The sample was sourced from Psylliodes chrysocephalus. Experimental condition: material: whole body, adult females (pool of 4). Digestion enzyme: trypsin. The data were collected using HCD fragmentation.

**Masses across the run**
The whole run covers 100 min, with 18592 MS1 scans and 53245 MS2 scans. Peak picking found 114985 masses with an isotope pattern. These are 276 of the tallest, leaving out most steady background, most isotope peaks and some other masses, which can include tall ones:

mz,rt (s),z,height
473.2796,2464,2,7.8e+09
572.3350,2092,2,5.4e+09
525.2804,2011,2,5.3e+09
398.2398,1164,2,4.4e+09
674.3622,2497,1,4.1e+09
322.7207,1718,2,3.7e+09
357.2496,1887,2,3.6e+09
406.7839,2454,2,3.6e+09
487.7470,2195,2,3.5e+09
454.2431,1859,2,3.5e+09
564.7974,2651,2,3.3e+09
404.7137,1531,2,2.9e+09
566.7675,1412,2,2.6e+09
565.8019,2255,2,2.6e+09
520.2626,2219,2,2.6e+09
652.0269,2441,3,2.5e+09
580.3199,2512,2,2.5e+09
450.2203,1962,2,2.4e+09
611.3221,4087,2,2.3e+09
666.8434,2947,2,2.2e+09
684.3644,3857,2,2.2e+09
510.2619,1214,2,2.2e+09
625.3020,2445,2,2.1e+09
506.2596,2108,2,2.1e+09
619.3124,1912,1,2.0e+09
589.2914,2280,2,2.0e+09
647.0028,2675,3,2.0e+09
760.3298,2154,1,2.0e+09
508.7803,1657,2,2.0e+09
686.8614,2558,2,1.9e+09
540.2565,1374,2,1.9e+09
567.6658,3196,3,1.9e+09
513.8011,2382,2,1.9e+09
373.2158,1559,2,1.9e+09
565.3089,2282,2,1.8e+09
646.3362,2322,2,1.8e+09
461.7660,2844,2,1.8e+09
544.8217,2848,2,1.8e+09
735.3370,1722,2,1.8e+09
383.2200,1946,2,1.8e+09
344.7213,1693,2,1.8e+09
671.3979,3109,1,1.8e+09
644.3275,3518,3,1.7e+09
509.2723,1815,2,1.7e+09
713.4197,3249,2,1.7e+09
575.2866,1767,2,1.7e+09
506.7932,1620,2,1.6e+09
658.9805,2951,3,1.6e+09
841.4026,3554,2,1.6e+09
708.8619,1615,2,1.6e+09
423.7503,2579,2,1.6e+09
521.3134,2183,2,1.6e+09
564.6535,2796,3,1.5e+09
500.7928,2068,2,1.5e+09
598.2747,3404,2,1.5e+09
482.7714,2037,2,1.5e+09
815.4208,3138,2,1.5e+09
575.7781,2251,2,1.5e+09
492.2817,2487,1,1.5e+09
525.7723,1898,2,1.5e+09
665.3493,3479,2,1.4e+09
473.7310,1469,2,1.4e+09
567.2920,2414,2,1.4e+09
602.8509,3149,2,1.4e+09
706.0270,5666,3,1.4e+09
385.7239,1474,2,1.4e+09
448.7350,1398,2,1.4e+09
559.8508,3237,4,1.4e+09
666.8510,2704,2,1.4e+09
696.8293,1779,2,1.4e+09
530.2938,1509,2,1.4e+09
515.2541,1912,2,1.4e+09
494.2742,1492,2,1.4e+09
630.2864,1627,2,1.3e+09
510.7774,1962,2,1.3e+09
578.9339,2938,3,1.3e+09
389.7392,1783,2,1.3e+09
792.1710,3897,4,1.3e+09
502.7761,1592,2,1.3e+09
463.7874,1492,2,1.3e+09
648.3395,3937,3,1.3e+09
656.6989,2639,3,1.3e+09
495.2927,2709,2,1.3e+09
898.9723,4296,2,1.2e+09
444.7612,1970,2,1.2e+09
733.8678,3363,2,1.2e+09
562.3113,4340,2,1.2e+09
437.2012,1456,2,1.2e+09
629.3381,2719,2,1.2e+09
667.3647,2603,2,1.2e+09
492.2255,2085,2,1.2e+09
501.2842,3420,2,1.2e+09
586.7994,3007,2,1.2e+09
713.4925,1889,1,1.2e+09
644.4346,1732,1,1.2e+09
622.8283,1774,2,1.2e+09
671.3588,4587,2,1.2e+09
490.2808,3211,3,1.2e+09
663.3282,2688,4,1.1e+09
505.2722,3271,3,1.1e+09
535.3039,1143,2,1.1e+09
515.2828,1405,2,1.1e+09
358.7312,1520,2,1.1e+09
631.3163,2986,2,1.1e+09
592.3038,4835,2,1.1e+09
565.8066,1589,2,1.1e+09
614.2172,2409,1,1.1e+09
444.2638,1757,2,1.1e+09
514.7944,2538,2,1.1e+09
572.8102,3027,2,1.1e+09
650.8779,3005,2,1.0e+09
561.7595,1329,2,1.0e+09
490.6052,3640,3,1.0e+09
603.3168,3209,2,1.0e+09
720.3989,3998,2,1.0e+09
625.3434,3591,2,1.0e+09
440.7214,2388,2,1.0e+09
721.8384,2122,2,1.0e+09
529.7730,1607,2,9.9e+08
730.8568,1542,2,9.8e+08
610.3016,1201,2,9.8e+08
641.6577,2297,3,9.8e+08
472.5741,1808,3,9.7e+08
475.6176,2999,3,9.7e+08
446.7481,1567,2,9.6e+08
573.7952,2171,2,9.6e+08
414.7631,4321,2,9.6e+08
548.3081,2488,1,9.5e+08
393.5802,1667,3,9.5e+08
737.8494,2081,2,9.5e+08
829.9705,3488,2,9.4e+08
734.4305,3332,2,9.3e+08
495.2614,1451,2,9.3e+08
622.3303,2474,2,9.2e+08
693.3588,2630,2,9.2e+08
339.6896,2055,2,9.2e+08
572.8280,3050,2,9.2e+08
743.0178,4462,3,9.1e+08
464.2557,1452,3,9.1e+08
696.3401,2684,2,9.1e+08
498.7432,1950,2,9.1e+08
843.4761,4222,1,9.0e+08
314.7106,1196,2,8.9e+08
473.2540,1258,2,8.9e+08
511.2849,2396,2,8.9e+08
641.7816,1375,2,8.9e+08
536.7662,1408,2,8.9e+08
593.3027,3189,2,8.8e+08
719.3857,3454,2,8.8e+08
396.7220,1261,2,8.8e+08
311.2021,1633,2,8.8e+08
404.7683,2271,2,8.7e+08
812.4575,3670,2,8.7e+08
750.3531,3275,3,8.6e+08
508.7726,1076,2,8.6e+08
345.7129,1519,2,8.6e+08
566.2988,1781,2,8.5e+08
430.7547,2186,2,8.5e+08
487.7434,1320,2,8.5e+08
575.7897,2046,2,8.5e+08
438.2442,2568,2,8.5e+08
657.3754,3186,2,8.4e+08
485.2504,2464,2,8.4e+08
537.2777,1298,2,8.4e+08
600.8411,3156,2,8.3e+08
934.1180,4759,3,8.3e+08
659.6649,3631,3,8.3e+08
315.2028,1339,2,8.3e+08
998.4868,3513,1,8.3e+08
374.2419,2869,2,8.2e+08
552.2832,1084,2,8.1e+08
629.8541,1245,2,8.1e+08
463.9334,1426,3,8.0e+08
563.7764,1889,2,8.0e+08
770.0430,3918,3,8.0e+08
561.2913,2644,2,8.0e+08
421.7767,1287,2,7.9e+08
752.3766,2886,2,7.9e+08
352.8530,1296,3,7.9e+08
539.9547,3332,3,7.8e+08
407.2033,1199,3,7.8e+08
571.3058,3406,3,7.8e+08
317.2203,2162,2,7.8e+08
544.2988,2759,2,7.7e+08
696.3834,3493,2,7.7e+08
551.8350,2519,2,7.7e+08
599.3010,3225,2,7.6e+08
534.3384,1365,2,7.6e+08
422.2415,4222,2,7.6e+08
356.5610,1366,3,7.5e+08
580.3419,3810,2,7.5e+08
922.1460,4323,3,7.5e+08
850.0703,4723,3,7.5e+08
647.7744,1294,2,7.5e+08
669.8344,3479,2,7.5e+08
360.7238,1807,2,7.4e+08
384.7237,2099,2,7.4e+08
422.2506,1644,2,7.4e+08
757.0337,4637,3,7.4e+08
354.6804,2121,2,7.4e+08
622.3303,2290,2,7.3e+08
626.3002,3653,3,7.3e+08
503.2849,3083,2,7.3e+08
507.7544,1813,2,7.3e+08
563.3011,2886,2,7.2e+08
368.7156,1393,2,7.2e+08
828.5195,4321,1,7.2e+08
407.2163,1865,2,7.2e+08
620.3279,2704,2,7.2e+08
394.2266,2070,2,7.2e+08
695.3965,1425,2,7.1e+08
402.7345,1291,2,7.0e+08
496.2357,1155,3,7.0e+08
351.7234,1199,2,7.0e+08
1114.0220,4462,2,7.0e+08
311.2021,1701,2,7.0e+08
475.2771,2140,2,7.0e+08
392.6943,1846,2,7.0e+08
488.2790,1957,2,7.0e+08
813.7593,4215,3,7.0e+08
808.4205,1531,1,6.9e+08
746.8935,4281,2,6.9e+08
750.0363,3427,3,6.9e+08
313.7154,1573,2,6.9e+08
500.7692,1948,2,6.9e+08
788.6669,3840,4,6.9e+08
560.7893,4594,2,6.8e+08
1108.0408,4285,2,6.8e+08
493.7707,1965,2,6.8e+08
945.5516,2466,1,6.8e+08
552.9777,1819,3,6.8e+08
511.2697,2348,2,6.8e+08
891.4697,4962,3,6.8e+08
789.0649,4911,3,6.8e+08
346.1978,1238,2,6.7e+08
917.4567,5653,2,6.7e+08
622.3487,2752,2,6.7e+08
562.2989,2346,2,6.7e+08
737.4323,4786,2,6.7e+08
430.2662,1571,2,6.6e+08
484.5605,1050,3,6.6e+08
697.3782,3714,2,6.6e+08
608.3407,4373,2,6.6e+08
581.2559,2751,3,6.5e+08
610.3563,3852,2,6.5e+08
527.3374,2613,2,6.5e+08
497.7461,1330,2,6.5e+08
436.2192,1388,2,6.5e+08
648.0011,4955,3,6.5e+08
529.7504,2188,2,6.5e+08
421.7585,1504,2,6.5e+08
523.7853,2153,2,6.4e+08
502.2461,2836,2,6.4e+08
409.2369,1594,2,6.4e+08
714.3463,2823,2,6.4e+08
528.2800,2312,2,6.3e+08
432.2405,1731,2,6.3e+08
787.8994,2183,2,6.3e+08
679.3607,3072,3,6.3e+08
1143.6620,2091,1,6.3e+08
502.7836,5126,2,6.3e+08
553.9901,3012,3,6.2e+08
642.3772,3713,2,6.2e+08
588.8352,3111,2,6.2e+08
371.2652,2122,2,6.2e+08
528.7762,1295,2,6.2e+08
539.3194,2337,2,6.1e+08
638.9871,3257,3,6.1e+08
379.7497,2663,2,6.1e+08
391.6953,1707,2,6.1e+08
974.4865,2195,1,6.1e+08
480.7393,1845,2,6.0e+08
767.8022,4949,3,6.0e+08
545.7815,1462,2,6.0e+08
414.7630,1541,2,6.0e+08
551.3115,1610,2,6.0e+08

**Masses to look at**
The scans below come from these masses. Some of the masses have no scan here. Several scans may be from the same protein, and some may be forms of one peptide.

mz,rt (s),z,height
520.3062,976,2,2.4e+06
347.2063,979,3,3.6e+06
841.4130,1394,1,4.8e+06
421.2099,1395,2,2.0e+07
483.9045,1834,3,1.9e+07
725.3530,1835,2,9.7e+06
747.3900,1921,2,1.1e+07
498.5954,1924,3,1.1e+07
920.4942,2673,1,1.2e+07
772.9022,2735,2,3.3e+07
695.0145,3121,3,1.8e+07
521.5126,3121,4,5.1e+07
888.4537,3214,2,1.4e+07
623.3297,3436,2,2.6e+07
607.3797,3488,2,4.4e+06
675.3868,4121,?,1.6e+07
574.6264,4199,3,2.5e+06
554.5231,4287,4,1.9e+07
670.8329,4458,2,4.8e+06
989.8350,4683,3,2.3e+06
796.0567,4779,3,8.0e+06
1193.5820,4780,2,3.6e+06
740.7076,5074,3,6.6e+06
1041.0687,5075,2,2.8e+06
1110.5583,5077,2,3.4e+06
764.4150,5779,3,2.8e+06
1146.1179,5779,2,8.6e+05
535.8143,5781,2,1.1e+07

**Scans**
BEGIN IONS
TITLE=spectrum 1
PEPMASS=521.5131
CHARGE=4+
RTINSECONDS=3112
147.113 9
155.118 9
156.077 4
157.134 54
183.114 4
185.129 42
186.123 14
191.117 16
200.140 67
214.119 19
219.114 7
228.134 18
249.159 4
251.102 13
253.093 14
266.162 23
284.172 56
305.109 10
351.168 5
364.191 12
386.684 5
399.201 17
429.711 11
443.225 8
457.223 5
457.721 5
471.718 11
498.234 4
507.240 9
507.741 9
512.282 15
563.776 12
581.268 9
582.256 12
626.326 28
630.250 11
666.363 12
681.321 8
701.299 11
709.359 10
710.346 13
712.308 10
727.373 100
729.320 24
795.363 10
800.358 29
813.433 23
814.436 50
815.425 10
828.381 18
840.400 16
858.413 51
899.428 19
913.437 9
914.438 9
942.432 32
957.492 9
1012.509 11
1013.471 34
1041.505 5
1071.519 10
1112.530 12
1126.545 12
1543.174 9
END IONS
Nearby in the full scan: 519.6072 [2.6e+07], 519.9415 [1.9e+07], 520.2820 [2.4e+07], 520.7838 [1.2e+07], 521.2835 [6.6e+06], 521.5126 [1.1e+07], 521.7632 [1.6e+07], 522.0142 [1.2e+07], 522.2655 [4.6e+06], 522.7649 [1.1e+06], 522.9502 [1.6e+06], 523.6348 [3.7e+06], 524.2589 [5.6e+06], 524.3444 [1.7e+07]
Proposed peptide: IAFTEHDVVNVMTNLDHK
How sure: firm
From: CRAL-TRIO domain-containing protein (PSYICH_LOCUS7455, A0A9P0GCG0)
Interpreted peaks: {"y1": 147.113, "a2": 157.134, "b2": 185.129, "VN-28 internal": 186.123, "AF-28 internal": 191.117, "NL-28 internal": 200.140, "VN internal": 214.119, "AF internal": 219.114, "NL internal": 228.134, "HD internal": 253.093, "y2-18": 266.162, "y2": 284.172, "y6^2": 364.191, "y3": 399.201, "y7^2": 429.711, "b8^2": 457.223, "b8^2+i": 457.721, "y4": 512.282, "b10^2": 563.776, "y5": 626.326, "y6-18": 709.359, "y6-17": 710.346, "y6": 727.373, "y7-18": 840.400, "y7": 858.413, "b8": 913.437, "b8+i": 914.438, "b9": 1012.509, "y9": 1071.519, "b10": 1126.545}

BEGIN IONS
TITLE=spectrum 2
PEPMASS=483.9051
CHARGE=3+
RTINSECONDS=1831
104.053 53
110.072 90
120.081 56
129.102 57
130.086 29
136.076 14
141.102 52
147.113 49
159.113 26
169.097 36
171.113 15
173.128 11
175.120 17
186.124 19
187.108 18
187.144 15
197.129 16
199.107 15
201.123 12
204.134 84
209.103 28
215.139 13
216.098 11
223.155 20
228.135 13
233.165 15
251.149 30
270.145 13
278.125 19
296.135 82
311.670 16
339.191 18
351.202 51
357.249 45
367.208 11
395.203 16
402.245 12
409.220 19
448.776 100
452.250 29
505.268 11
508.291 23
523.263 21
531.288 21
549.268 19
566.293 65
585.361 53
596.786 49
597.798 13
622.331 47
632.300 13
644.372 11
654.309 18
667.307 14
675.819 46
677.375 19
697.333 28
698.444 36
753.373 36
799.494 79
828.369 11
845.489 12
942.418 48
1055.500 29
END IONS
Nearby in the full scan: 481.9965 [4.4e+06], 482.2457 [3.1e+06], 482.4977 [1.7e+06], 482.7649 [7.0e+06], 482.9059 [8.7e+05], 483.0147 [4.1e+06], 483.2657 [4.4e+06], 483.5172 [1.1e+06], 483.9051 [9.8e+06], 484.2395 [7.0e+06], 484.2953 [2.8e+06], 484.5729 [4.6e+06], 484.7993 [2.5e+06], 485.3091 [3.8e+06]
Proposed peptide: VSAHINMMNTFGK
How sure: firm
From: CRAL-TRIO domain-containing protein (PSYICH_LOCUS7455, A0A9P0GCG0)
Interpreted peaks: {"imm M": 104.053, "imm H": 110.072, "imm F": 120.081, "y1-18": 129.102, "y1-17": 130.086, "y1": 147.113, "a2": 159.113, "b2-18": 169.097, "y2-18": 186.124, "b2": 187.108, "y2": 204.134, "AH internal": 209.103, "NT internal": 216.098, "HI-28 internal": 223.155, "IN internal": 228.135, "HI internal": 251.149, "SAH-18 internal": 278.125, "SAH internal": 296.135, "b6^2": 311.670, "y3": 351.202, "a4": 367.208, "b4": 395.203, "SAHI internal": 409.220, "y4": 452.250, "b5": 508.291, "y5-17": 549.268, "y5": 566.293, "y10^2": 596.786, "b6": 622.331, "y11^2": 632.300, "y12-17^2": 667.307, "y12^2": 675.819, "y6": 697.333, "b7": 753.373, "y7": 828.369, "y8": 942.418, "y9": 1055.500}

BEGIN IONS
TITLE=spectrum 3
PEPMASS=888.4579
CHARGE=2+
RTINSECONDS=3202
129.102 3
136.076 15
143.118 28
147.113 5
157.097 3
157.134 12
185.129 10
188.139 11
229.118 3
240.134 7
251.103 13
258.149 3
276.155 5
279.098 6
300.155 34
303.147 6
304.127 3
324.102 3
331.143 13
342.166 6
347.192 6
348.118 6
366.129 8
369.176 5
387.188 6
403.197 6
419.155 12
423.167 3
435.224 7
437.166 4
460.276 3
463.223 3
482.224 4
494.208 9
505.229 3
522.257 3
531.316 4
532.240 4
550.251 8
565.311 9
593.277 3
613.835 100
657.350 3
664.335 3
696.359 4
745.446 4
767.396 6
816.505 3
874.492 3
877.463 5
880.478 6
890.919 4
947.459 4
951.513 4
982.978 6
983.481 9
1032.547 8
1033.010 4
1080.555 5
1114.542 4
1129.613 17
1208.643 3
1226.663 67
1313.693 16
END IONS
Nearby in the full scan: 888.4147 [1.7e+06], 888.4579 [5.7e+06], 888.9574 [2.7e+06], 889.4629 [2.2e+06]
Proposed peptide: ALDYSPPSAETLALAEK
How sure: firm
From: CRAL-TRIO domain-containing protein (PSYICH_LOCUS7455, A0A9P0GCG0)
Interpreted peaks: {"y1-18": 129.102, "imm Y": 136.076, "y1": 147.113, "a2": 157.134, "b2": 185.129, "LD internal": 229.118, "YS internal": 251.103, "y2": 276.155, "DY internal": 279.098, "b3": 300.155, "y3": 347.192, "DYS-18 internal": 348.118, "DYS internal": 366.129, "SPPS internal": 369.176, "a4": 435.224, "y4": 460.276, "b4": 463.223, "PPSAE internal": 482.224, "a5": 522.257, "y5": 531.316, "b5-18": 532.240, "b5": 550.251, "y11^2": 565.311, "y12^2": 613.835, "y13^2": 657.350, "y7": 745.446, "y8": 874.492, "y11": 1129.613, "y12-18": 1208.643, "y12": 1226.663, "y13": 1313.693}

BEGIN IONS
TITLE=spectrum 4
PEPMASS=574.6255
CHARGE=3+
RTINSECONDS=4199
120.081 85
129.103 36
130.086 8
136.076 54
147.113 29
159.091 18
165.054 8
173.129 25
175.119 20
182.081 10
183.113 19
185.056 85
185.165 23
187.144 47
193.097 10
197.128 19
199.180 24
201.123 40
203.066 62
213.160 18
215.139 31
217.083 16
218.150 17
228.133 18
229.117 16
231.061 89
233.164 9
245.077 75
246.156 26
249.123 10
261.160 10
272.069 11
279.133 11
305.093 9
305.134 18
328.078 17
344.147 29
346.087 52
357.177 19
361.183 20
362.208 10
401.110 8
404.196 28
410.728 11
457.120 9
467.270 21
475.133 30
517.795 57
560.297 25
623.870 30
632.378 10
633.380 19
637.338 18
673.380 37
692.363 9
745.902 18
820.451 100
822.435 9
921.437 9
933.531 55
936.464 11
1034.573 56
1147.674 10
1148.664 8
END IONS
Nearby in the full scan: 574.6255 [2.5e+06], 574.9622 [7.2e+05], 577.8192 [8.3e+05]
Proposed peptide: DDDEVLTIFLRPC[+57.0215]K picked at isotope +1
How sure: firm
From: CRAL-TRIO domain-containing protein (PSYICH_LOCUS7455, A0A9P0GCG0)
Interpreted peaks: {"imm F": 120.081, "y1-18": 129.103, "y1-17": 130.086, "y1": 147.113, "VL-28 internal": 185.165, "LT-28 internal": 187.144, "LT-18 internal": 197.128, "EV-28 internal": 201.123, "a2": 203.066, "VL internal": 213.160, "LT internal": 215.139, "DE-28 internal": 217.083, "EV internal": 229.117, "b2": 231.061, "IF-28 internal": 233.164, "DE internal": 245.077, "IF internal": 261.160, "b3-18": 328.078, "DEV internal": 344.147, "b3": 346.087, "TIF internal": 362.208, "y3": 404.196, "y6^2": 410.728, "b4-18": 457.120, "y7^2": 467.270, "b4": 475.133, "y8^2": 517.795, "y4": 560.297, "y10^2": 623.870, "y5": 673.380, "y12^2": 745.902, "y6": 820.451, "y7": 933.531, "y8": 1034.573, "y9": 1147.674}

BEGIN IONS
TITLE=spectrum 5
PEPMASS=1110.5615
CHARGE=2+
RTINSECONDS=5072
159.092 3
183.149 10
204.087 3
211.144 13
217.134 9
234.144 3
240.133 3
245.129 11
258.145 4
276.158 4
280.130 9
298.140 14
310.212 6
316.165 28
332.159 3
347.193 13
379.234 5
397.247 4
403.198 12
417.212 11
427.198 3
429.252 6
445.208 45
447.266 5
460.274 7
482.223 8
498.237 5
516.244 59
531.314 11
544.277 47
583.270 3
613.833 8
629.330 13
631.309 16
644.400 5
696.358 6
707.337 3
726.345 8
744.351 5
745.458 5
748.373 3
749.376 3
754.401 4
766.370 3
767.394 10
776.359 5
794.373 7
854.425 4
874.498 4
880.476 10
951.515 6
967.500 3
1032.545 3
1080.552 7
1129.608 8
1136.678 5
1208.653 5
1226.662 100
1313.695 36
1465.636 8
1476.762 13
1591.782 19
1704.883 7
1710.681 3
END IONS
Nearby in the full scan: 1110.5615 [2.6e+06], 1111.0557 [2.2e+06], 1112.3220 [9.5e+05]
Relative to scan 3, this peptide measures about 444.21 Da heavier. Recurring here: scan 3's y4, y5, y7, y8, y11, y12, y12^2 and y13. Shifted by that mass: that scan's b2 to 629.330 (b6 here), b3 to 744.351 (b7 here).
Proposed peptide: [+42.0106]-ASPFALDYSPPSAETLALAEK
How sure: firm
From: CRAL-TRIO domain-containing protein (PSYICH_LOCUS7455, A0A9P0GCG0)
Interpreted peaks: {"PF-28 internal": 217.134, "PF internal": 245.129, "y2-18": 258.145, "y2": 276.158, "b3-18": 280.130, "b3": 298.140, "PFA internal": 316.165, "SPF internal": 332.159, "y3": 347.193, "SPFA internal": 403.198, "a4": 417.212, "b4-18": 427.198, "PFAL internal": 429.252, "b4": 445.208, "y4": 460.274, "PPSAE internal": 482.223, "b5-18": 498.237, "b5": 516.244, "y5": 531.314, "PFALD internal": 544.277, "PPSAET internal": 583.270, "y12^2": 613.833, "b6": 629.330, "y6": 644.400, "PFALDY internal": 707.337, "b7-18": 726.345, "b7": 744.351, "y7": 745.458, "y8": 874.498, "y10": 1032.545, "y11": 1129.608, "y12-18": 1208.653, "y12": 1226.662, "y13": 1313.695, "y14": 1476.762, "y15": 1591.782, "y16": 1704.883}

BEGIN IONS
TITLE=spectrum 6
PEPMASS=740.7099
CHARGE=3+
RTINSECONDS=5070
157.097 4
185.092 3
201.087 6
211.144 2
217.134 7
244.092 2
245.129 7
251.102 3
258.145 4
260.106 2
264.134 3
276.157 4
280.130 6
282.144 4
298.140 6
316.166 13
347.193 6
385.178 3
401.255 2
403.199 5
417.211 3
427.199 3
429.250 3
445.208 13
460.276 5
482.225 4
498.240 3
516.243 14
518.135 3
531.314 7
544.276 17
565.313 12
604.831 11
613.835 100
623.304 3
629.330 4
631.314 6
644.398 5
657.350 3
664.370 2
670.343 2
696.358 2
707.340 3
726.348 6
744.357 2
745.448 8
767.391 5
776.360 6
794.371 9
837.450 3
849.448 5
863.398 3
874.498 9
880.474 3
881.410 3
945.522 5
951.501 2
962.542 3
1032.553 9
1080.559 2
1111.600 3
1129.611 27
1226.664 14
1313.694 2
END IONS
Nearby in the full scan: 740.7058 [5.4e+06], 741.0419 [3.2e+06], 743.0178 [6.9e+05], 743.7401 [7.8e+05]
The same neutral mass as scan 5, in a different charge state and at about the same time. Recurring here: scan 5's y5, y6, y7, y10, y11, y12, y12^2 and y13.
Proposed peptide: [+42.0106]-ASPFALDYSPPSAETLALAEK
How sure: firm
From: CRAL-TRIO domain-containing protein (PSYICH_LOCUS7455, A0A9P0GCG0)
Interpreted peaks: {"SP-28 internal": 157.097, "SP internal": 185.092, "b2": 201.087, "PF-28 internal": 217.134, "PF internal": 245.129, "YS internal": 251.102, "y2-18": 258.145, "SPP-18 internal": 264.134, "y2": 276.157, "b3-18": 280.130, "SPP internal": 282.144, "b3": 298.140, "PFA internal": 316.166, "y3": 347.193, "SPFA internal": 403.199, "a4": 417.211, "b4-18": 427.199, "PFAL internal": 429.250, "b4": 445.208, "y4": 460.276, "PPSAE internal": 482.225, "b5-18": 498.240, "b5": 516.243, "y5": 531.314, "PFALD internal": 544.276, "y11^2": 565.313, "y12-18^2": 604.831, "y12^2": 613.835, "b6": 629.330, "y6": 644.398, "y13^2": 657.350, "PFALDY internal": 707.340, "b7-18": 726.348, "b7": 744.357, "y7": 745.448, "y9": 945.522, "y10": 1032.553, "y11-18": 1111.600, "y11": 1129.611, "y12": 1226.664, "y13": 1313.694}

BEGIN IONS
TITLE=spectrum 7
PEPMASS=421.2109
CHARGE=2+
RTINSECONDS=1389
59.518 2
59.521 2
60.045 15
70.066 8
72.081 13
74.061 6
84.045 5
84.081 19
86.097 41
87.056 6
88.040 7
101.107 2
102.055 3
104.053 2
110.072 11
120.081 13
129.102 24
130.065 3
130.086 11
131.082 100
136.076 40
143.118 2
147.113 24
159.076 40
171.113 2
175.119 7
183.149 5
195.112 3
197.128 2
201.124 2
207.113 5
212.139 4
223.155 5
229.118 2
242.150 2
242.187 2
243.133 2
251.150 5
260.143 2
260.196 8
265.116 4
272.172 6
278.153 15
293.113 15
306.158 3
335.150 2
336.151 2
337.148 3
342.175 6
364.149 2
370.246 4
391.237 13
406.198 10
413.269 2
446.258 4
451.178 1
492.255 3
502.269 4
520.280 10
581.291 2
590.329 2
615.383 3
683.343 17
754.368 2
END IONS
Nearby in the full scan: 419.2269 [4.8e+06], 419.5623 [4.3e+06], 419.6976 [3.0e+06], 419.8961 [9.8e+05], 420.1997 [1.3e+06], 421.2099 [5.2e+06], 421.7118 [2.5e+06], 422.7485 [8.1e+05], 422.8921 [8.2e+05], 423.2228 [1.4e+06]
Proposed peptide: SAYELMK
How sure: firm
From: CRAL-TRIO domain-containing protein (PSYICH_LOCUS7455, A0A9P0GCG0)
Interpreted peaks: {"a1": 60.045, "imm E-18": 84.045, "imm K-17": 84.081, "imm L/I": 86.097, "imm K": 101.107, "imm E": 102.055, "imm M": 104.053, "y1-18": 129.102, "y1-17": 130.086, "a2": 131.082, "imm Y": 136.076, "y1": 147.113, "b2": 159.076, "EL internal": 243.133, "y2-18": 260.143, "YE-28 internal": 265.116, "y2": 278.153, "YE internal": 293.113, "y5^2": 342.175, "AYE internal": 364.149, "y3": 391.237, "YEL internal": 406.198, "b4": 451.178, "y4-18": 502.269, "y4": 520.280, "y5": 683.343}

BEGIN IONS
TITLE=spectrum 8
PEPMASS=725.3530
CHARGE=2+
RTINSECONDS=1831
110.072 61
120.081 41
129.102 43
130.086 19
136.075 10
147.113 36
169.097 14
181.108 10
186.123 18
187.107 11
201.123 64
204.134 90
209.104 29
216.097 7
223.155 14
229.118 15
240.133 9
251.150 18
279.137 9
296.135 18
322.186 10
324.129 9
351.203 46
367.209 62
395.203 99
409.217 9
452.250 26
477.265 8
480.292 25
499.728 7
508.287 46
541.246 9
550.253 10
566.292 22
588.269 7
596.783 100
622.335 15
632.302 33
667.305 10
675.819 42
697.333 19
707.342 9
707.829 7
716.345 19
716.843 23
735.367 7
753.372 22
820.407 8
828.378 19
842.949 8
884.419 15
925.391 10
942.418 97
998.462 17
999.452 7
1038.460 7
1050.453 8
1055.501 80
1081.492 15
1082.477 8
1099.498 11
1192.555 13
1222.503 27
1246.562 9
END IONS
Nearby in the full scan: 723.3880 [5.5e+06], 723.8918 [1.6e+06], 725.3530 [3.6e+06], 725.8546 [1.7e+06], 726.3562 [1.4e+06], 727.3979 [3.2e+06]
Same neutral mass as scan 2, in a different charge state and at about the same time. The peaks in common include scan 2's y5, y6, y7, y8, y9, y10^2, y11^2 and y12^2.
Proposed peptide: VSAHINMMNTFGK
How sure: firm
From: CRAL-TRIO domain-containing protein (PSYICH_LOCUS7455, A0A9P0GCG0)
Interpreted peaks: {"imm H": 110.072, "imm F": 120.081, "y1-18": 129.102, "y1-17": 130.086, "y1": 147.113, "b2-18": 169.097, "AH-28 internal": 181.108, "y2-18": 186.123, "b2": 187.107, "y2": 204.134, "AH internal": 209.104, "NT internal": 216.097, "HI-28 internal": 223.155, "b3-18": 240.133, "HI internal": 251.150, "SAH internal": 296.135, "AHI internal": 322.186, "y3": 351.203, "a4": 367.209, "b4": 395.203, "SAHI internal": 409.217, "y4": 452.250, "a5": 480.292, "b9^2": 499.728, "b5": 508.287, "b10-18^2": 541.246, "b10^2": 550.253, "y5": 566.292, "y10-17^2": 588.269, "y10^2": 596.783, "b6": 622.335, "y11^2": 632.302, "y12-17^2": 667.305, "y12^2": 675.819, "y6": 697.333, "precursor-18^2": 716.345, "precursor-17^2": 716.843, "b7-18": 735.367, "b7": 753.372, "y7": 828.378, "b8": 884.419, "y8-17": 925.391, "y8": 942.418, "b9": 998.462, "y9": 1055.501, "b10-18": 1081.492, "b10-17": 1082.477, "b10": 1099.498, "y10": 1192.555, "b11": 1246.562}

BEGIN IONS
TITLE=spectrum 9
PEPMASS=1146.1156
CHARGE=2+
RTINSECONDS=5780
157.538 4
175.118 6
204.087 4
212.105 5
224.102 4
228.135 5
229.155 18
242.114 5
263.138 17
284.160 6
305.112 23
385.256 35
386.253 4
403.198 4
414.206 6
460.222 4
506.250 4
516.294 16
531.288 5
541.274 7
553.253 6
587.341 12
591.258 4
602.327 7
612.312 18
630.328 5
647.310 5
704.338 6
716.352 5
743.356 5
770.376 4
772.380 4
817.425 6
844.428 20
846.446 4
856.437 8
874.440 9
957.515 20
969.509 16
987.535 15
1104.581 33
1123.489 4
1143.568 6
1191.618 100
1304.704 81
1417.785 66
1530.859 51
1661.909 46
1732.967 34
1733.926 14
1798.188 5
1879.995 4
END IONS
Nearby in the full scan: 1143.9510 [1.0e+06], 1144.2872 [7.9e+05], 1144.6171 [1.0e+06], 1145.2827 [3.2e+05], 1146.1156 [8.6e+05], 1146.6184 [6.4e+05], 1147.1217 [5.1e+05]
Proposed peptide: GLGPSFAMLLLSFIQEAMPLR
How sure: firm
From: CRAL-TRIO domain-containing protein (PSYICH_LOCUS7455, A0A9P0GCG0)
Interpreted peaks: {"y1": 175.118, "GPS-18 internal": 224.102, "b3": 228.135, "GPS internal": 242.114, "y3": 385.256, "PSFA internal": 403.198, "y4": 516.294, "b6-18": 541.274, "y5": 587.341, "a7": 602.327, "b7-18": 612.312, "b7": 630.328, "b8-18": 743.356, "y7": 844.428, "b9-18": 856.437, "b9": 874.440, "y8": 957.515, "b10-18": 969.509, "b10": 987.535, "y9": 1104.581, "y10": 1191.618, "y11": 1304.704, "y12": 1417.785, "y13": 1530.859, "y14": 1661.909, "y15": 1732.967, "y16": 1879.995}

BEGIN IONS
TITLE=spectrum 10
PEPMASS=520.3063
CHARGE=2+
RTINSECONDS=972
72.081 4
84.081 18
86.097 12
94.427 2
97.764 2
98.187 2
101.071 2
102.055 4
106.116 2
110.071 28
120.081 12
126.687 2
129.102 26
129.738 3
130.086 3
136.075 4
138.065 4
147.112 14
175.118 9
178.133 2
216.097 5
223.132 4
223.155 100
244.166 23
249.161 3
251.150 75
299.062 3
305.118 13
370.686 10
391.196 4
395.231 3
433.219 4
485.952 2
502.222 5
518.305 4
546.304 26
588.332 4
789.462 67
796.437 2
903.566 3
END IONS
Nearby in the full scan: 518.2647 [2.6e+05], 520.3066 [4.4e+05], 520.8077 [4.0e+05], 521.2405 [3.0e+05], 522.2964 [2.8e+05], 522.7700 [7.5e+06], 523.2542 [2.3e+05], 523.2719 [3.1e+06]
Proposed peptide: HIPPTHLPK
How sure: good
From: CRAL-TRIO domain-containing protein (PSYICH_LOCUS7455, A0A9P0GCG0)
Interpreted peaks: {"imm K-17": 84.081, "imm L/I": 86.097, "imm H": 110.071, "y1-18": 129.102, "y1-17": 130.086, "y1": 147.112, "b4^2": 223.132, "a2": 223.155, "y2": 244.166, "b2": 251.150, "y7^2": 395.231, "PPTH internal": 433.219, "a5": 518.305, "b5": 546.304, "y7": 789.462, "b7": 796.437}

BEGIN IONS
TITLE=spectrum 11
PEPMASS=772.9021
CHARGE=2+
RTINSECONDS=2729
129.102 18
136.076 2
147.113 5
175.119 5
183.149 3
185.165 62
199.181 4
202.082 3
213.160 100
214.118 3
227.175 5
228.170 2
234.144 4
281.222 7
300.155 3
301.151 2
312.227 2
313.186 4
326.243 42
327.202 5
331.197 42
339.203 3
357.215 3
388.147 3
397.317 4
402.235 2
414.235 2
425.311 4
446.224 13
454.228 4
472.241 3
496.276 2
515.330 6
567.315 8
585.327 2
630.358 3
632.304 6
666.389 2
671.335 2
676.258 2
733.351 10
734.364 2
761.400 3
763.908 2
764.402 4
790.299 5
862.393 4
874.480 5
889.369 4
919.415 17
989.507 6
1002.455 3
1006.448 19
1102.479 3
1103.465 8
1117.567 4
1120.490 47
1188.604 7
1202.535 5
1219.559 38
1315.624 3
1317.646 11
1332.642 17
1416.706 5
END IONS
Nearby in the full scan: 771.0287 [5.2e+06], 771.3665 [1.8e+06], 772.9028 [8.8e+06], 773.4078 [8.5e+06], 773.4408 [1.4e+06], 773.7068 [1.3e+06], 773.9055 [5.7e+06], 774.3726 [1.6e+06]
Proposed peptide: VLIVNSGETWDPSK
How sure: firm
From: CRAL-TRIO domain-containing protein (PSYICH_LOCUS7455, A0A9P0GCG0)
Interpreted peaks: {"y1-18": 129.102, "y1": 147.113, "a2": 185.165, "LI-28 internal": 199.181, "NS internal": 202.082, "b2": 213.160, "VN internal": 214.118, "LI internal": 227.175, "y2": 234.144, "VNS internal": 301.151, "y3-18": 313.186, "b3": 326.243, "IVN internal": 327.202, "y3": 331.197, "NSGE internal": 388.147, "a4": 397.317, "IVNS internal": 414.235, "b4": 425.311, "y4": 446.224, "y5": 632.304, "y6": 733.351, "y7": 862.393, "y8": 919.415, "y9": 1006.448, "y10-18": 1102.479, "y10-17": 1103.465, "y10": 1120.490, "y11-17": 1202.535, "y11": 1219.559, "y12-17": 1315.624, "y12": 1332.642}

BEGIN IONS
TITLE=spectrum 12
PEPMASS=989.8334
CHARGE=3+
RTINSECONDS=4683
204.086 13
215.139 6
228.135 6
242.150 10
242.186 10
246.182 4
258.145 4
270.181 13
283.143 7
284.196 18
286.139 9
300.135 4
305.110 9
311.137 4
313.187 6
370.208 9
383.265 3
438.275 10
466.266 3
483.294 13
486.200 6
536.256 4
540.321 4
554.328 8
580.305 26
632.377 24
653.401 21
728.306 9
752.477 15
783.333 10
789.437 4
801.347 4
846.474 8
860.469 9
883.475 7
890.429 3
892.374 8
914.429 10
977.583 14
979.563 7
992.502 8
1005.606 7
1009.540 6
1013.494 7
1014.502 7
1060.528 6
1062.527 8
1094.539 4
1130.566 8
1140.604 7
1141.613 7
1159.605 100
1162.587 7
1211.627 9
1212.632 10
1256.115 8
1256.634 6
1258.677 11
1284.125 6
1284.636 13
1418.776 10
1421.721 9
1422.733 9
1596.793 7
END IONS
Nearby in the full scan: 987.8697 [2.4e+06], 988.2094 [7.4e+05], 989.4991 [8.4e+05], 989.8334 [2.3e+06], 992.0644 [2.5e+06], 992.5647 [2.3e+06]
Proposed peptide: GIAQIAVVMGSC[+57.0215]TAGGAYVPAMADESVIVK picked at isotope +2
How sure: good
From: Probable methylcrotonoyl-CoA carboxylase beta chain, mitochondrial (PSYICH_LOCUS5320, A0A9P0CQM9)
Interpreted peaks: {"b3": 242.150, "y2": 246.182, "AVV internal": 270.181, "IAV internal": 284.196, "IAQ internal": 313.187, "b4": 370.208, "IAVV internal": 383.265, "b5-17": 466.266, "b5": 483.294, "PAMAD internal": 486.200, "b6": 554.328, "y11^2": 580.305, "b7": 653.401, "b8": 752.477, "y7": 789.437, "y8": 860.469, "b11-18": 1009.540, "y20^2": 1013.494, "y11-18": 1141.613, "y11": 1159.605, "y12": 1258.677, "y13": 1421.721, "y13+i": 1422.733}

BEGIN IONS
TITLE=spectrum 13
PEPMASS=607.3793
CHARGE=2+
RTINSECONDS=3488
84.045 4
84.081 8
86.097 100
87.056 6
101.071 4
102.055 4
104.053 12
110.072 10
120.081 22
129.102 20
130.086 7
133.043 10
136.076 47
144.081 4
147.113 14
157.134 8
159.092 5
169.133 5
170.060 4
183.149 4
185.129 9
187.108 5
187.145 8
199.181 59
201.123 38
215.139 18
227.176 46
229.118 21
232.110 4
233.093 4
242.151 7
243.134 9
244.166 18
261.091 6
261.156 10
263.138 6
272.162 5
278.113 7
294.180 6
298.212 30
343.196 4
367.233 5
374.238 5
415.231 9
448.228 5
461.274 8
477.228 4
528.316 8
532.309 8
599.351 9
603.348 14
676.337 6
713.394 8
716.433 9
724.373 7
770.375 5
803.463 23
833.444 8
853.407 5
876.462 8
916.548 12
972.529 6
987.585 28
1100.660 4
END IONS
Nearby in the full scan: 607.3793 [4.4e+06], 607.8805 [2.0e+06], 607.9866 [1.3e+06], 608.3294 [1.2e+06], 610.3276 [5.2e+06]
Proposed peptide: ILALSLAASLNK
How sure: firm
From: Probable methylcrotonoyl-CoA carboxylase beta chain, mitochondrial (PSYICH_LOCUS5320, A0A9P0CQM9)
Interpreted peaks: {"imm K-17": 84.081, "imm L/I": 86.097, "imm N": 87.056, "y1-18": 129.102, "y1-17": 130.086, "y1": 147.113, "LA-28 internal": 157.134, "LA internal": 185.129, "a2": 199.181, "LS internal": 201.123, "b2": 227.176, "y2": 261.156, "ALS internal": 272.162, "b3": 298.212, "SLAA internal": 343.196, "y3": 374.238, "y4": 461.274, "y5": 532.309, "y6": 603.348, "y7": 716.433, "y8": 803.463, "y9": 916.548, "y10": 987.585, "y11": 1100.660}

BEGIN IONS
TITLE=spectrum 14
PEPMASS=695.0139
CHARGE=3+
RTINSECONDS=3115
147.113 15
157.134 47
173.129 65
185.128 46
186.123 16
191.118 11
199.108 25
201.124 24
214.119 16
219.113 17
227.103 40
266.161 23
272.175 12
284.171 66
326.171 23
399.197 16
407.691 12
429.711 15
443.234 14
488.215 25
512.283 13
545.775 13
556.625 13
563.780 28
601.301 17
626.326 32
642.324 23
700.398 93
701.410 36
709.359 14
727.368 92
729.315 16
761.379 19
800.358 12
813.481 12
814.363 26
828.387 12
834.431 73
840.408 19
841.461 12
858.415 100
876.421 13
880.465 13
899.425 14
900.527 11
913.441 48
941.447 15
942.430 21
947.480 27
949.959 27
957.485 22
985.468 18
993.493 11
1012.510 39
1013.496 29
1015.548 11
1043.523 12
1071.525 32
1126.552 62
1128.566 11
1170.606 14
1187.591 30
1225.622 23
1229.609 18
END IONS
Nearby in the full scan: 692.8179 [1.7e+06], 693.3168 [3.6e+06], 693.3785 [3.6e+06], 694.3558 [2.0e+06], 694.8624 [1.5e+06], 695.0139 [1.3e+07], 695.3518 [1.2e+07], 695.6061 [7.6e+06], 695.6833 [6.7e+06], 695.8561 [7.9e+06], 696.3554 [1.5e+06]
The same neutral mass as scan 1, at another charge and at about the same time. The peaks in common include that scan's y2, y3, y4, y5, y6, y7, y7^2 and y9.
Proposed peptide: IAFTEHDVVNVMTNLDHK
How sure: firm
From: CRAL-TRIO domain-containing protein (PSYICH_LOCUS7455, A0A9P0GCG0)
Interpreted peaks: {"y1": 147.113, "a2": 157.134, "b2": 185.128, "VN-28 internal": 186.123, "AF-28 internal": 191.118, "VN internal": 214.119, "AF internal": 219.113, "y2-18": 266.161, "y2": 284.171, "y3": 399.197, "b7^2": 407.691, "y7^2": 429.711, "y4": 512.283, "b10^2": 563.780, "y5": 626.326, "y6-18": 709.359, "y6": 727.368, "y13^2": 761.379, "y7-18": 840.408, "y7": 858.415, "y15^2": 876.421, "b8": 913.441, "y16-17^2": 941.447, "y16^2": 949.959, "y8": 957.485, "y17^2": 985.468, "b9": 1012.510, "y9": 1071.525, "b10": 1126.552, "b11": 1225.622}

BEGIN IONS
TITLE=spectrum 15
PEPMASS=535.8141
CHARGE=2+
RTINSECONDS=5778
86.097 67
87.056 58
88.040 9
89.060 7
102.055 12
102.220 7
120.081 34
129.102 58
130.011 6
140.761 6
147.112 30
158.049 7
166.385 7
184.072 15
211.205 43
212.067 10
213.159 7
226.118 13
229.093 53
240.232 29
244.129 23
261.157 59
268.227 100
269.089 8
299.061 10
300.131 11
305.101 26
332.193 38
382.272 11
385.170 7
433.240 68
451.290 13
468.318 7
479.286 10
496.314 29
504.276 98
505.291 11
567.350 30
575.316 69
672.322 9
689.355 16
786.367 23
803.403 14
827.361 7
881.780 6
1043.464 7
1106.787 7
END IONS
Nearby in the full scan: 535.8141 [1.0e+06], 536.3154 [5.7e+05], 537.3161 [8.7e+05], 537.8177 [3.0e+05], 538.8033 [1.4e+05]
Proposed peptide: none found

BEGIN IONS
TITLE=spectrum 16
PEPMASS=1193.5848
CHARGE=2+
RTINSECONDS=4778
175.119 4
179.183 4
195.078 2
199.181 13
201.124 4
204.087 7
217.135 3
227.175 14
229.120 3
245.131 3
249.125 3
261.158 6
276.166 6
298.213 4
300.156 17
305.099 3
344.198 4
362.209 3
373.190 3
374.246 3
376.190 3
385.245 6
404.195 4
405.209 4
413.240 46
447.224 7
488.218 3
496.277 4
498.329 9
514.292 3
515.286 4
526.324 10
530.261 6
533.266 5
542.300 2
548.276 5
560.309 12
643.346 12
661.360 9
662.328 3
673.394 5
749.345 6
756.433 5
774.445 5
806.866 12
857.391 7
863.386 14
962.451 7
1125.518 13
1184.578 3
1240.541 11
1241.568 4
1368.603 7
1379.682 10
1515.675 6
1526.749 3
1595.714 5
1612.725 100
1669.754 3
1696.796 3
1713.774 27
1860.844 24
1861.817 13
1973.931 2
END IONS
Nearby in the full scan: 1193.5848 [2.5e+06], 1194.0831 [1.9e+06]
Proposed peptide: IIADIFTPFQDYVNSEQETR
How sure: firm
From: Translin (PSYICH_LOCUS91, A0A9P0CH46)
Interpreted peaks: {"y1": 175.119, "a2": 199.181, "DI-28 internal": 201.124, "PF-28 internal": 217.135, "b2": 227.175, "DI internal": 229.120, "PF internal": 245.131, "FT internal": 249.125, "IF internal": 261.158, "y2": 276.166, "b3": 298.213, "IAD internal": 300.156, "IFT-18 internal": 344.198, "IFT internal": 362.209, "PFQ internal": 373.190, "DIF internal": 376.190, "a4": 385.245, "y3": 405.209, "b4": 413.240, "ADIF internal": 447.224, "a5": 498.329, "b5": 526.324, "y4": 533.266, "b6": 673.394, "y6": 749.345, "b7-18": 756.433, "b7": 774.445, "y13^2": 806.866, "y14^2": 857.391, "y7": 863.386, "y8": 962.451, "y9": 1125.518, "precursor-18^2": 1184.578, "y10": 1240.541, "y11": 1368.603, "y12": 1515.675, "y13-17": 1595.714, "y13": 1612.725, "y14": 1713.774, "y15": 1860.844, "y16": 1973.931}

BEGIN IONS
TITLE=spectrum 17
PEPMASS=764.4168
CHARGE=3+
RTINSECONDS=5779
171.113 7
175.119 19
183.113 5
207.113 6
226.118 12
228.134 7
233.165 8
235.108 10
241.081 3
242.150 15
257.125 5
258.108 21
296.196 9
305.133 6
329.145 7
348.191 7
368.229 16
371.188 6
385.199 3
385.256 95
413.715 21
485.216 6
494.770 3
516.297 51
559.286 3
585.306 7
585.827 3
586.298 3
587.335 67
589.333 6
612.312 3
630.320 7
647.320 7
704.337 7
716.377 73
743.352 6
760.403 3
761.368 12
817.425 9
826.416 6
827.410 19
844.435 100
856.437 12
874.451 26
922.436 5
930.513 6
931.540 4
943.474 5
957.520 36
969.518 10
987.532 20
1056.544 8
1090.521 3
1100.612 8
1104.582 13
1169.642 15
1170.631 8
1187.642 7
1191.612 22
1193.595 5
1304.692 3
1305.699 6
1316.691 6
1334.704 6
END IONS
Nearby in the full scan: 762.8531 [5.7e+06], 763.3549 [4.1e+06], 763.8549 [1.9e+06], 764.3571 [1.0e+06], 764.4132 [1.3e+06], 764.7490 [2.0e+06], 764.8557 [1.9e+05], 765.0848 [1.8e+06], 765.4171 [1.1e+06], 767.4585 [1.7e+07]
Same neutral mass as scan 9, at another charge and at about the same time. Recurring here: that scan's y3, y4, y5, y7, y8, y9, y10 and y11.
Proposed peptide: GLGPSFAMLLLSFIQEAMPLR
How sure: firm
From: CRAL-TRIO domain-containing protein (PSYICH_LOCUS7455, A0A9P0GCG0)
Interpreted peaks: {"b2": 171.113, "y1": 175.119, "SF-28 internal": 207.113, "b3": 228.134, "SF internal": 235.108, "IQ internal": 242.150, "QE internal": 258.108, "QEA internal": 329.145, "LSF internal": 348.191, "y3-17": 368.229, "y3": 385.256, "y7-18^2": 413.715, "y4": 516.297, "b6": 559.286, "y5": 587.335, "b7-18": 612.312, "b7": 630.320, "PSFAML internal": 647.320, "y6": 716.377, "b8-18": 743.352, "b8": 761.368, "y7-18": 826.416, "y7-17": 827.410, "y7": 844.435, "b9-18": 856.437, "b9": 874.451, "y8": 957.520, "b10-18": 969.518, "b10": 987.532, "b11": 1100.612, "y9": 1104.582, "b12-18": 1169.642, "b12": 1187.642, "y10": 1191.612, "y11": 1304.692, "b13-18": 1316.691, "b13": 1334.704}

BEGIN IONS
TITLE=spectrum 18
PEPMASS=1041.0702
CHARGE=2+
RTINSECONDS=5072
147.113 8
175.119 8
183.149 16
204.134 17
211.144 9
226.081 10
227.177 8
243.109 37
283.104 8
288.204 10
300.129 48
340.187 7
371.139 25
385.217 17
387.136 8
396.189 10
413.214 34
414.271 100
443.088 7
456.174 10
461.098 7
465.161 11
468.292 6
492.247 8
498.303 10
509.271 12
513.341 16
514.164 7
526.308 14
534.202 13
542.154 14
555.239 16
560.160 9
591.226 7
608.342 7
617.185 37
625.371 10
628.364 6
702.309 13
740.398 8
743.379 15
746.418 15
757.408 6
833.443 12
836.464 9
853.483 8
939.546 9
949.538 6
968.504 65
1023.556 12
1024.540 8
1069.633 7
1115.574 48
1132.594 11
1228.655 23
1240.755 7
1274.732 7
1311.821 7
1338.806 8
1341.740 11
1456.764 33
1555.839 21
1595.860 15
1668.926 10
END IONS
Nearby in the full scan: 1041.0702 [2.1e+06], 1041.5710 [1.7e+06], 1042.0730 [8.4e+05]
Proposed peptide: NQGLLVDLLFPNEDVPIGK
How sure: firm
From: RRM domain-containing protein (PSYICH_LOCUS3988, A0A9P0CMB6)
Interpreted peaks: {"y1": 147.113, "PI-28 internal": 183.149, "y2": 204.134, "PI internal": 211.144, "b2-17": 226.081, "LL internal": 227.177, "b2": 243.109, "b3-17": 283.104, "b3": 300.129, "a4": 385.217, "b4-17": 396.189, "b4": 413.214, "y4": 414.271, "PNED internal": 456.174, "a5": 498.303, "b5-17": 509.271, "y5": 513.341, "b5": 526.308, "PNEDV internal": 555.239, "b6-17": 608.342, "b6": 625.371, "y6": 628.364, "b7": 740.398, "y7": 757.408, "b8-17": 836.464, "b8": 853.483, "b9-17": 949.538, "y9": 968.504, "y10": 1115.574, "y11": 1228.655, "y12": 1341.740, "y13": 1456.764, "y14": 1555.839, "y15": 1668.926}

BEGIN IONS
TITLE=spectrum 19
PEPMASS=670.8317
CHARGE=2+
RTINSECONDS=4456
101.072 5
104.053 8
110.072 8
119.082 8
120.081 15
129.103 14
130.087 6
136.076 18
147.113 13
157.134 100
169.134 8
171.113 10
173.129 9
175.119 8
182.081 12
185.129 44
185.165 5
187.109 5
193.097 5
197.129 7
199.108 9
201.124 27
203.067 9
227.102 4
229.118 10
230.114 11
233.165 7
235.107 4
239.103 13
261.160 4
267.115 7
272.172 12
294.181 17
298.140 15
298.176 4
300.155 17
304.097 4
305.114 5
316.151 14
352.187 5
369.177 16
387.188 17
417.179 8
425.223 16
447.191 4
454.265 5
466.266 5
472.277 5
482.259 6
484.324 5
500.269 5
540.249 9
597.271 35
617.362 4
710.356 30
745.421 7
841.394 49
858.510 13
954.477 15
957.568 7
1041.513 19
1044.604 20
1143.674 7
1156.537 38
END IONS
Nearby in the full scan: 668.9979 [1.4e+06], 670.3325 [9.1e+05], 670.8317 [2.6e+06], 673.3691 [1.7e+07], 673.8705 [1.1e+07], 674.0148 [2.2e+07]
Proposed peptide: ALDSLMLGDMFK
How sure: firm
From: RRM domain-containing protein (PSYICH_LOCUS3988, A0A9P0CMB6)
Interpreted peaks: {"imm M": 104.053, "imm F": 120.081, "y1-18": 129.103, "y1-17": 130.087, "y1": 147.113, "a2": 157.134, "LG internal": 171.113, "SL-28 internal": 173.129, "b2": 185.129, "SL internal": 201.124, "DS internal": 203.067, "LD internal": 229.118, "y2": 294.181, "LDS-18 internal": 298.140, "b3": 300.155, "GDM internal": 304.097, "LDS internal": 316.151, "b4-18": 369.177, "b4": 387.188, "MLGD internal": 417.179, "y3": 425.223, "DSLM internal": 447.191, "a5": 472.277, "b5-18": 482.259, "b5": 500.269, "y4": 540.249, "y5": 597.271, "y6": 710.356, "y7": 841.394, "y8": 954.477, "y9": 1041.513, "y10": 1156.537}

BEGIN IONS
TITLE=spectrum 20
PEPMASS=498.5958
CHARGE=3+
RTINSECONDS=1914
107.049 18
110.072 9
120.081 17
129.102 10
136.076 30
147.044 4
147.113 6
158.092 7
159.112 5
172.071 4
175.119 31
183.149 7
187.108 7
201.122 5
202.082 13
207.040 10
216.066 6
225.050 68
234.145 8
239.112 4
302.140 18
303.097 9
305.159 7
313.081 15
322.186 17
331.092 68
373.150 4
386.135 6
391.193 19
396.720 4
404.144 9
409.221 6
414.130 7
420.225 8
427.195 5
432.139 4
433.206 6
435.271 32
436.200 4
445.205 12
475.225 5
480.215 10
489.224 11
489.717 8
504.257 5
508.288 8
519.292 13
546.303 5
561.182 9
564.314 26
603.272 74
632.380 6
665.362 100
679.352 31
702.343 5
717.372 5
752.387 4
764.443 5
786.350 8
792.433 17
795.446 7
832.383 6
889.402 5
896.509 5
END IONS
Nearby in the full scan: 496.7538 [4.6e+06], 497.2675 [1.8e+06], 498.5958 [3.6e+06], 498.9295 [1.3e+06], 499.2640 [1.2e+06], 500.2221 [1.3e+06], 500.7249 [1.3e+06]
Proposed peptide: HASLVGNLVPDSER
How sure: firm
From: CRAL-TRIO domain-containing protein (PSYICH_LOCUS7455, A0A9P0GCG0)
Interpreted peaks: {"imm H": 110.072, "y1-17": 158.092, "y1": 175.119, "y5^2": 302.140, "y3": 391.193, "b8^2": 396.720, "b4": 409.221, "b5": 508.288, "y5": 603.272, "b7": 679.352, "y6": 702.343, "a8": 764.443, "b8": 792.433}

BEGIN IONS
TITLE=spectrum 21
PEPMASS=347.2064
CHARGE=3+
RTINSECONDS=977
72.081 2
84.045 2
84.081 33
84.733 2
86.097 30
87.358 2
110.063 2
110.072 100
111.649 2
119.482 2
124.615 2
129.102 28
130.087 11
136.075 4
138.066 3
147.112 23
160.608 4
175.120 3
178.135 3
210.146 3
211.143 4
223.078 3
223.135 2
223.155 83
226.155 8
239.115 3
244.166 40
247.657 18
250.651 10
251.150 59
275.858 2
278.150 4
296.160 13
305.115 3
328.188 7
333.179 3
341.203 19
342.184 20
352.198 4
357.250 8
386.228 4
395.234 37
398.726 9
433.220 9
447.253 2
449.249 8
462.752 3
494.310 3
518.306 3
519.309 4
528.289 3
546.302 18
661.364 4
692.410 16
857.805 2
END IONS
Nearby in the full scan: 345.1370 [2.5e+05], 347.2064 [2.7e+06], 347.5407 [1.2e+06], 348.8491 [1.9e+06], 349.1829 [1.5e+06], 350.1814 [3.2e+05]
Same neutral mass as scan 10, at another charge and at about the same time. Shared peaks include scan 10's b2, b4^2, b5, y1, y2 and y7^2.
Proposed peptide: HIPPTHLPK
How sure: firm
From: CRAL-TRIO domain-containing protein (PSYICH_LOCUS7455, A0A9P0GCG0)
Interpreted peaks: {"imm K-17": 84.081, "imm L/I": 86.097, "imm H": 110.072, "y1-18": 129.102, "y1-17": 130.087, "y1": 147.112, "IP internal": 211.143, "b4^2": 223.135, "a2": 223.155, "y2-18": 226.155, "TH internal": 239.115, "y2": 244.166, "y4^2": 247.657, "b2": 251.150, "PPT-18 internal": 278.150, "PPT internal": 296.160, "b6-18^2": 333.179, "precursor-18^3": 341.203, "b6^2": 342.184, "THL internal": 352.198, "y3": 357.250, "y7-18^2": 386.228, "y7^2": 395.234, "b7^2": 398.726, "PPTH internal": 433.220, "b8^2": 447.253, "PTHL internal": 449.249, "y4": 494.310, "a5": 518.306, "b5-18": 528.289, "b5": 546.302, "y6": 692.410}

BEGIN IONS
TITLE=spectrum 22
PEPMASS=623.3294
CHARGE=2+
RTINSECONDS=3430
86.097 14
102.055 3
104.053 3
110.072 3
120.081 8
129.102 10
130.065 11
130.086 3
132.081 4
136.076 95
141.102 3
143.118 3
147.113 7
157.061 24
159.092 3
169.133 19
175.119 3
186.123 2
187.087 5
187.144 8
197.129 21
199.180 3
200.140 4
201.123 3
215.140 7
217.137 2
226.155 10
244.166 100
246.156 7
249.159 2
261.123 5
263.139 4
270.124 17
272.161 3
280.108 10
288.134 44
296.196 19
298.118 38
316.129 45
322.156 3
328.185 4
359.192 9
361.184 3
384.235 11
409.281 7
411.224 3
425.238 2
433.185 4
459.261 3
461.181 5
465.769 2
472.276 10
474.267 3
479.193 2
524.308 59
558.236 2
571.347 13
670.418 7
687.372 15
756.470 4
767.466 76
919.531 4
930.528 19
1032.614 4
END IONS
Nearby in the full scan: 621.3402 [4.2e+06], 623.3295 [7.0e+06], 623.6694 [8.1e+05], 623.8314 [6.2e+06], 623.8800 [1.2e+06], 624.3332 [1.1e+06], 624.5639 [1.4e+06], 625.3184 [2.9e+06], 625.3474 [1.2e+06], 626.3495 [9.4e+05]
Proposed peptide: EWYPVVLDPK
How sure: firm
From: CRAL-TRIO domain-containing protein (PSYICH_LOCUS7455, A0A9P0GCG0)
Interpreted peaks: {"imm L/I": 86.097, "a1": 102.055, "y1-18": 129.102, "y1-17": 130.086, "imm Y": 136.076, "y1": 147.113, "imm W": 159.092, "PV-28 internal": 169.133, "PV internal": 197.129, "y2-18": 226.155, "y2": 244.166, "YP internal": 261.123, "a2": 288.134, "PVV internal": 296.196, "b2-18": 298.118, "b2": 316.129, "VLD internal": 328.185, "y3": 359.192, "y7^2": 384.235, "PVVL internal": 409.281, "VLDP internal": 425.238, "YPVV internal": 459.261, "b3-18": 461.181, "y8^2": 465.769, "y4": 472.276, "b3": 479.193, "PVVLD internal": 524.308, "b4-18": 558.236, "y5": 571.347, "y6": 670.418, "y7": 767.466, "y8": 930.528}

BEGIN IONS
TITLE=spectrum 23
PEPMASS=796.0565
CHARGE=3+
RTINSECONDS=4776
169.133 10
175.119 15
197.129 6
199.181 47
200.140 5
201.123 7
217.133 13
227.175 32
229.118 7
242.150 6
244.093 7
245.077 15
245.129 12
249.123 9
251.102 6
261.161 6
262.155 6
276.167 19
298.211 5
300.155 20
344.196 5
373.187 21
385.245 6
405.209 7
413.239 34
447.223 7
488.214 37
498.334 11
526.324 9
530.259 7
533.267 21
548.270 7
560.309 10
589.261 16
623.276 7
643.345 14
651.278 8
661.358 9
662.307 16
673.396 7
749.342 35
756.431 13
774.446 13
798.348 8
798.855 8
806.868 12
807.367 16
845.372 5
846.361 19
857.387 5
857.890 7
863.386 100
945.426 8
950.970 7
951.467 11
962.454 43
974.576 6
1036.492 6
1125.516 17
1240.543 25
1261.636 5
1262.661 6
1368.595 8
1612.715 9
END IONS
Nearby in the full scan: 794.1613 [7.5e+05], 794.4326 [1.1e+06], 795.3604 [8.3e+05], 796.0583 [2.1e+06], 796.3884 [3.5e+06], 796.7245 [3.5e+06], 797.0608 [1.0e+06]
Same neutral mass as scan 16, at another charge and at about the same time. Recurring here: scan 16's y7, y8, y9, y10, y11, y13, y13^2 and y14^2.
Proposed peptide: IIADIFTPFQDYVNSEQETR
How sure: firm
From: Translin (PSYICH_LOCUS91, A0A9P0CH46)
Interpreted peaks: {"y1": 175.119, "a2": 199.181, "DI-28 internal": 201.123, "PF-28 internal": 217.133, "b2": 227.175, "DI internal": 229.118, "QD internal": 244.093, "PF internal": 245.129, "FT internal": 249.123, "IF internal": 261.161, "y2": 276.167, "b3": 298.211, "IAD internal": 300.155, "PFQ internal": 373.187, "a4": 385.245, "y3": 405.209, "b4": 413.239, "ADIF internal": 447.223, "PFQD internal": 488.214, "b5": 526.324, "y4": 533.267, "PFQDY internal": 651.278, "y5": 662.307, "b6": 673.396, "y6": 749.342, "b7-18": 756.431, "b7": 774.446, "y13-17^2": 798.348, "y13-17^2+i": 798.855, "y13^2": 806.868, "y13^2+i": 807.367, "y7-18": 845.372, "y7-17": 846.361, "y14^2": 857.387, "y14^2+i": 857.890, "y7": 863.386, "y8-17": 945.426, "y8": 962.454, "y9": 1125.516, "y10": 1240.543, "b11": 1261.636, "y11": 1368.595, "y13": 1612.715}

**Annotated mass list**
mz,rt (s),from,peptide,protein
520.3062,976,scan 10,HIPPTHLPK,CRAL-TRIO domain-containing protein (A0A9P0GCG0)
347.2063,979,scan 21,HIPPTHLPK,CRAL-TRIO domain-containing protein (A0A9P0GCG0)
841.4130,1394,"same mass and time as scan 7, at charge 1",SAYELMK,CRAL-TRIO domain-containing protein (A0A9P0GCG0)
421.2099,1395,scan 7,SAYELMK,CRAL-TRIO domain-containing protein (A0A9P0GCG0)
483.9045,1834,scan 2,VSAHINMMNTFGK,CRAL-TRIO domain-containing protein (A0A9P0GCG0)
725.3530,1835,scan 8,VSAHINMMNTFGK,CRAL-TRIO domain-containing protein (A0A9P0GCG0)
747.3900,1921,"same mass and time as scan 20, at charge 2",HASLVGNLVPDSER,CRAL-TRIO domain-containing protein (A0A9P0GCG0)
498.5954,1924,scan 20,HASLVGNLVPDSER,CRAL-TRIO domain-containing protein (A0A9P0GCG0)
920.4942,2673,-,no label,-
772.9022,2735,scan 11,VLIVNSGETWDPSK,CRAL-TRIO domain-containing protein (A0A9P0GCG0)
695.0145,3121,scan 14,IAFTEHDVVNVMTNLDHK,CRAL-TRIO domain-containing protein (A0A9P0GCG0)
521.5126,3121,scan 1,IAFTEHDVVNVMTNLDHK,CRAL-TRIO domain-containing protein (A0A9P0GCG0)
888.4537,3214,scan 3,ALDYSPPSAETLALAEK,CRAL-TRIO domain-containing protein (A0A9P0GCG0)
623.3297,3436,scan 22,EWYPVVLDPK,CRAL-TRIO domain-containing protein (A0A9P0GCG0)
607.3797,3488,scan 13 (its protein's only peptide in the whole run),ILALSLAASLNK,"Probable methylcrotonoyl-CoA carboxylase beta chain, mitochondrial (A0A9P0CQM9) (rests on one peptide)"
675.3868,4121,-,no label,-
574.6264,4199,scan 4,DDDEVLTIFLRPC[+57.0215]K picked at isotope +1,CRAL-TRIO domain-containing protein (A0A9P0GCG0)
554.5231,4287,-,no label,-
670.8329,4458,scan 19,ALDSLMLGDMFK,RRM domain-containing protein (A0A9P0CMB6)
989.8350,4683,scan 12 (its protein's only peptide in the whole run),GIAQIAVVMGSC[+57.0215]TAGGAYVPAMADESVIVK picked at isotope +2,"Probable methylcrotonoyl-CoA carboxylase beta chain, mitochondrial (A0A9P0CQM9) (rests on one peptide)"
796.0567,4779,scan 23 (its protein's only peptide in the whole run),IIADIFTPFQDYVNSEQETR,Translin (A0A9P0CH46) (rests on one peptide)
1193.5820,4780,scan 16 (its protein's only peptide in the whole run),IIADIFTPFQDYVNSEQETR,Translin (A0A9P0CH46) (rests on one peptide)
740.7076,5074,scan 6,[+42.0106]-ASPFALDYSPPSAETLALAEK,CRAL-TRIO domain-containing protein (A0A9P0GCG0)
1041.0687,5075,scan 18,NQGLLVDLLFPNEDVPIGK,RRM domain-containing protein (A0A9P0CMB6)
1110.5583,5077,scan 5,[+42.0106]-ASPFALDYSPPSAETLALAEK,CRAL-TRIO domain-containing protein (A0A9P0GCG0)
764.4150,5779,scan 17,GLGPSFAMLLLSFIQEAMPLR,CRAL-TRIO domain-containing protein (A0A9P0GCG0)
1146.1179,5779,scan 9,GLGPSFAMLLLSFIQEAMPLR,CRAL-TRIO domain-containing protein (A0A9P0GCG0)
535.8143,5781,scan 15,no label,-

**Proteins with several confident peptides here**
- Scans 1, 2, 3, 4, 5, 6, 7, 8, 9, 10, 11, 14, 17, 20, 21 and 22: 11 peptides of CRAL-TRIO domain-containing protein (PSYICH_LOCUS7455, A0A9P0GCG0). These scans cover residues 2-22, 52-65, 70-76, 85-116, 120-133, 177-197, 242-250 and 265-287 of its 292 residues.
- Scans 12 and 13: 2 peptides of Probable methylcrotonoyl-CoA carboxylase beta chain, mitochondrial (PSYICH_LOCUS5320, A0A9P0CQM9). These scans cover residues 199-228 and 528-539 of its 551 residues.
- Scans 18 and 19: 2 peptides of RRM domain-containing protein (PSYICH_LOCUS3988, A0A9P0CMB6). These scans cover residues 274-292 and 471-482 of its 486 residues.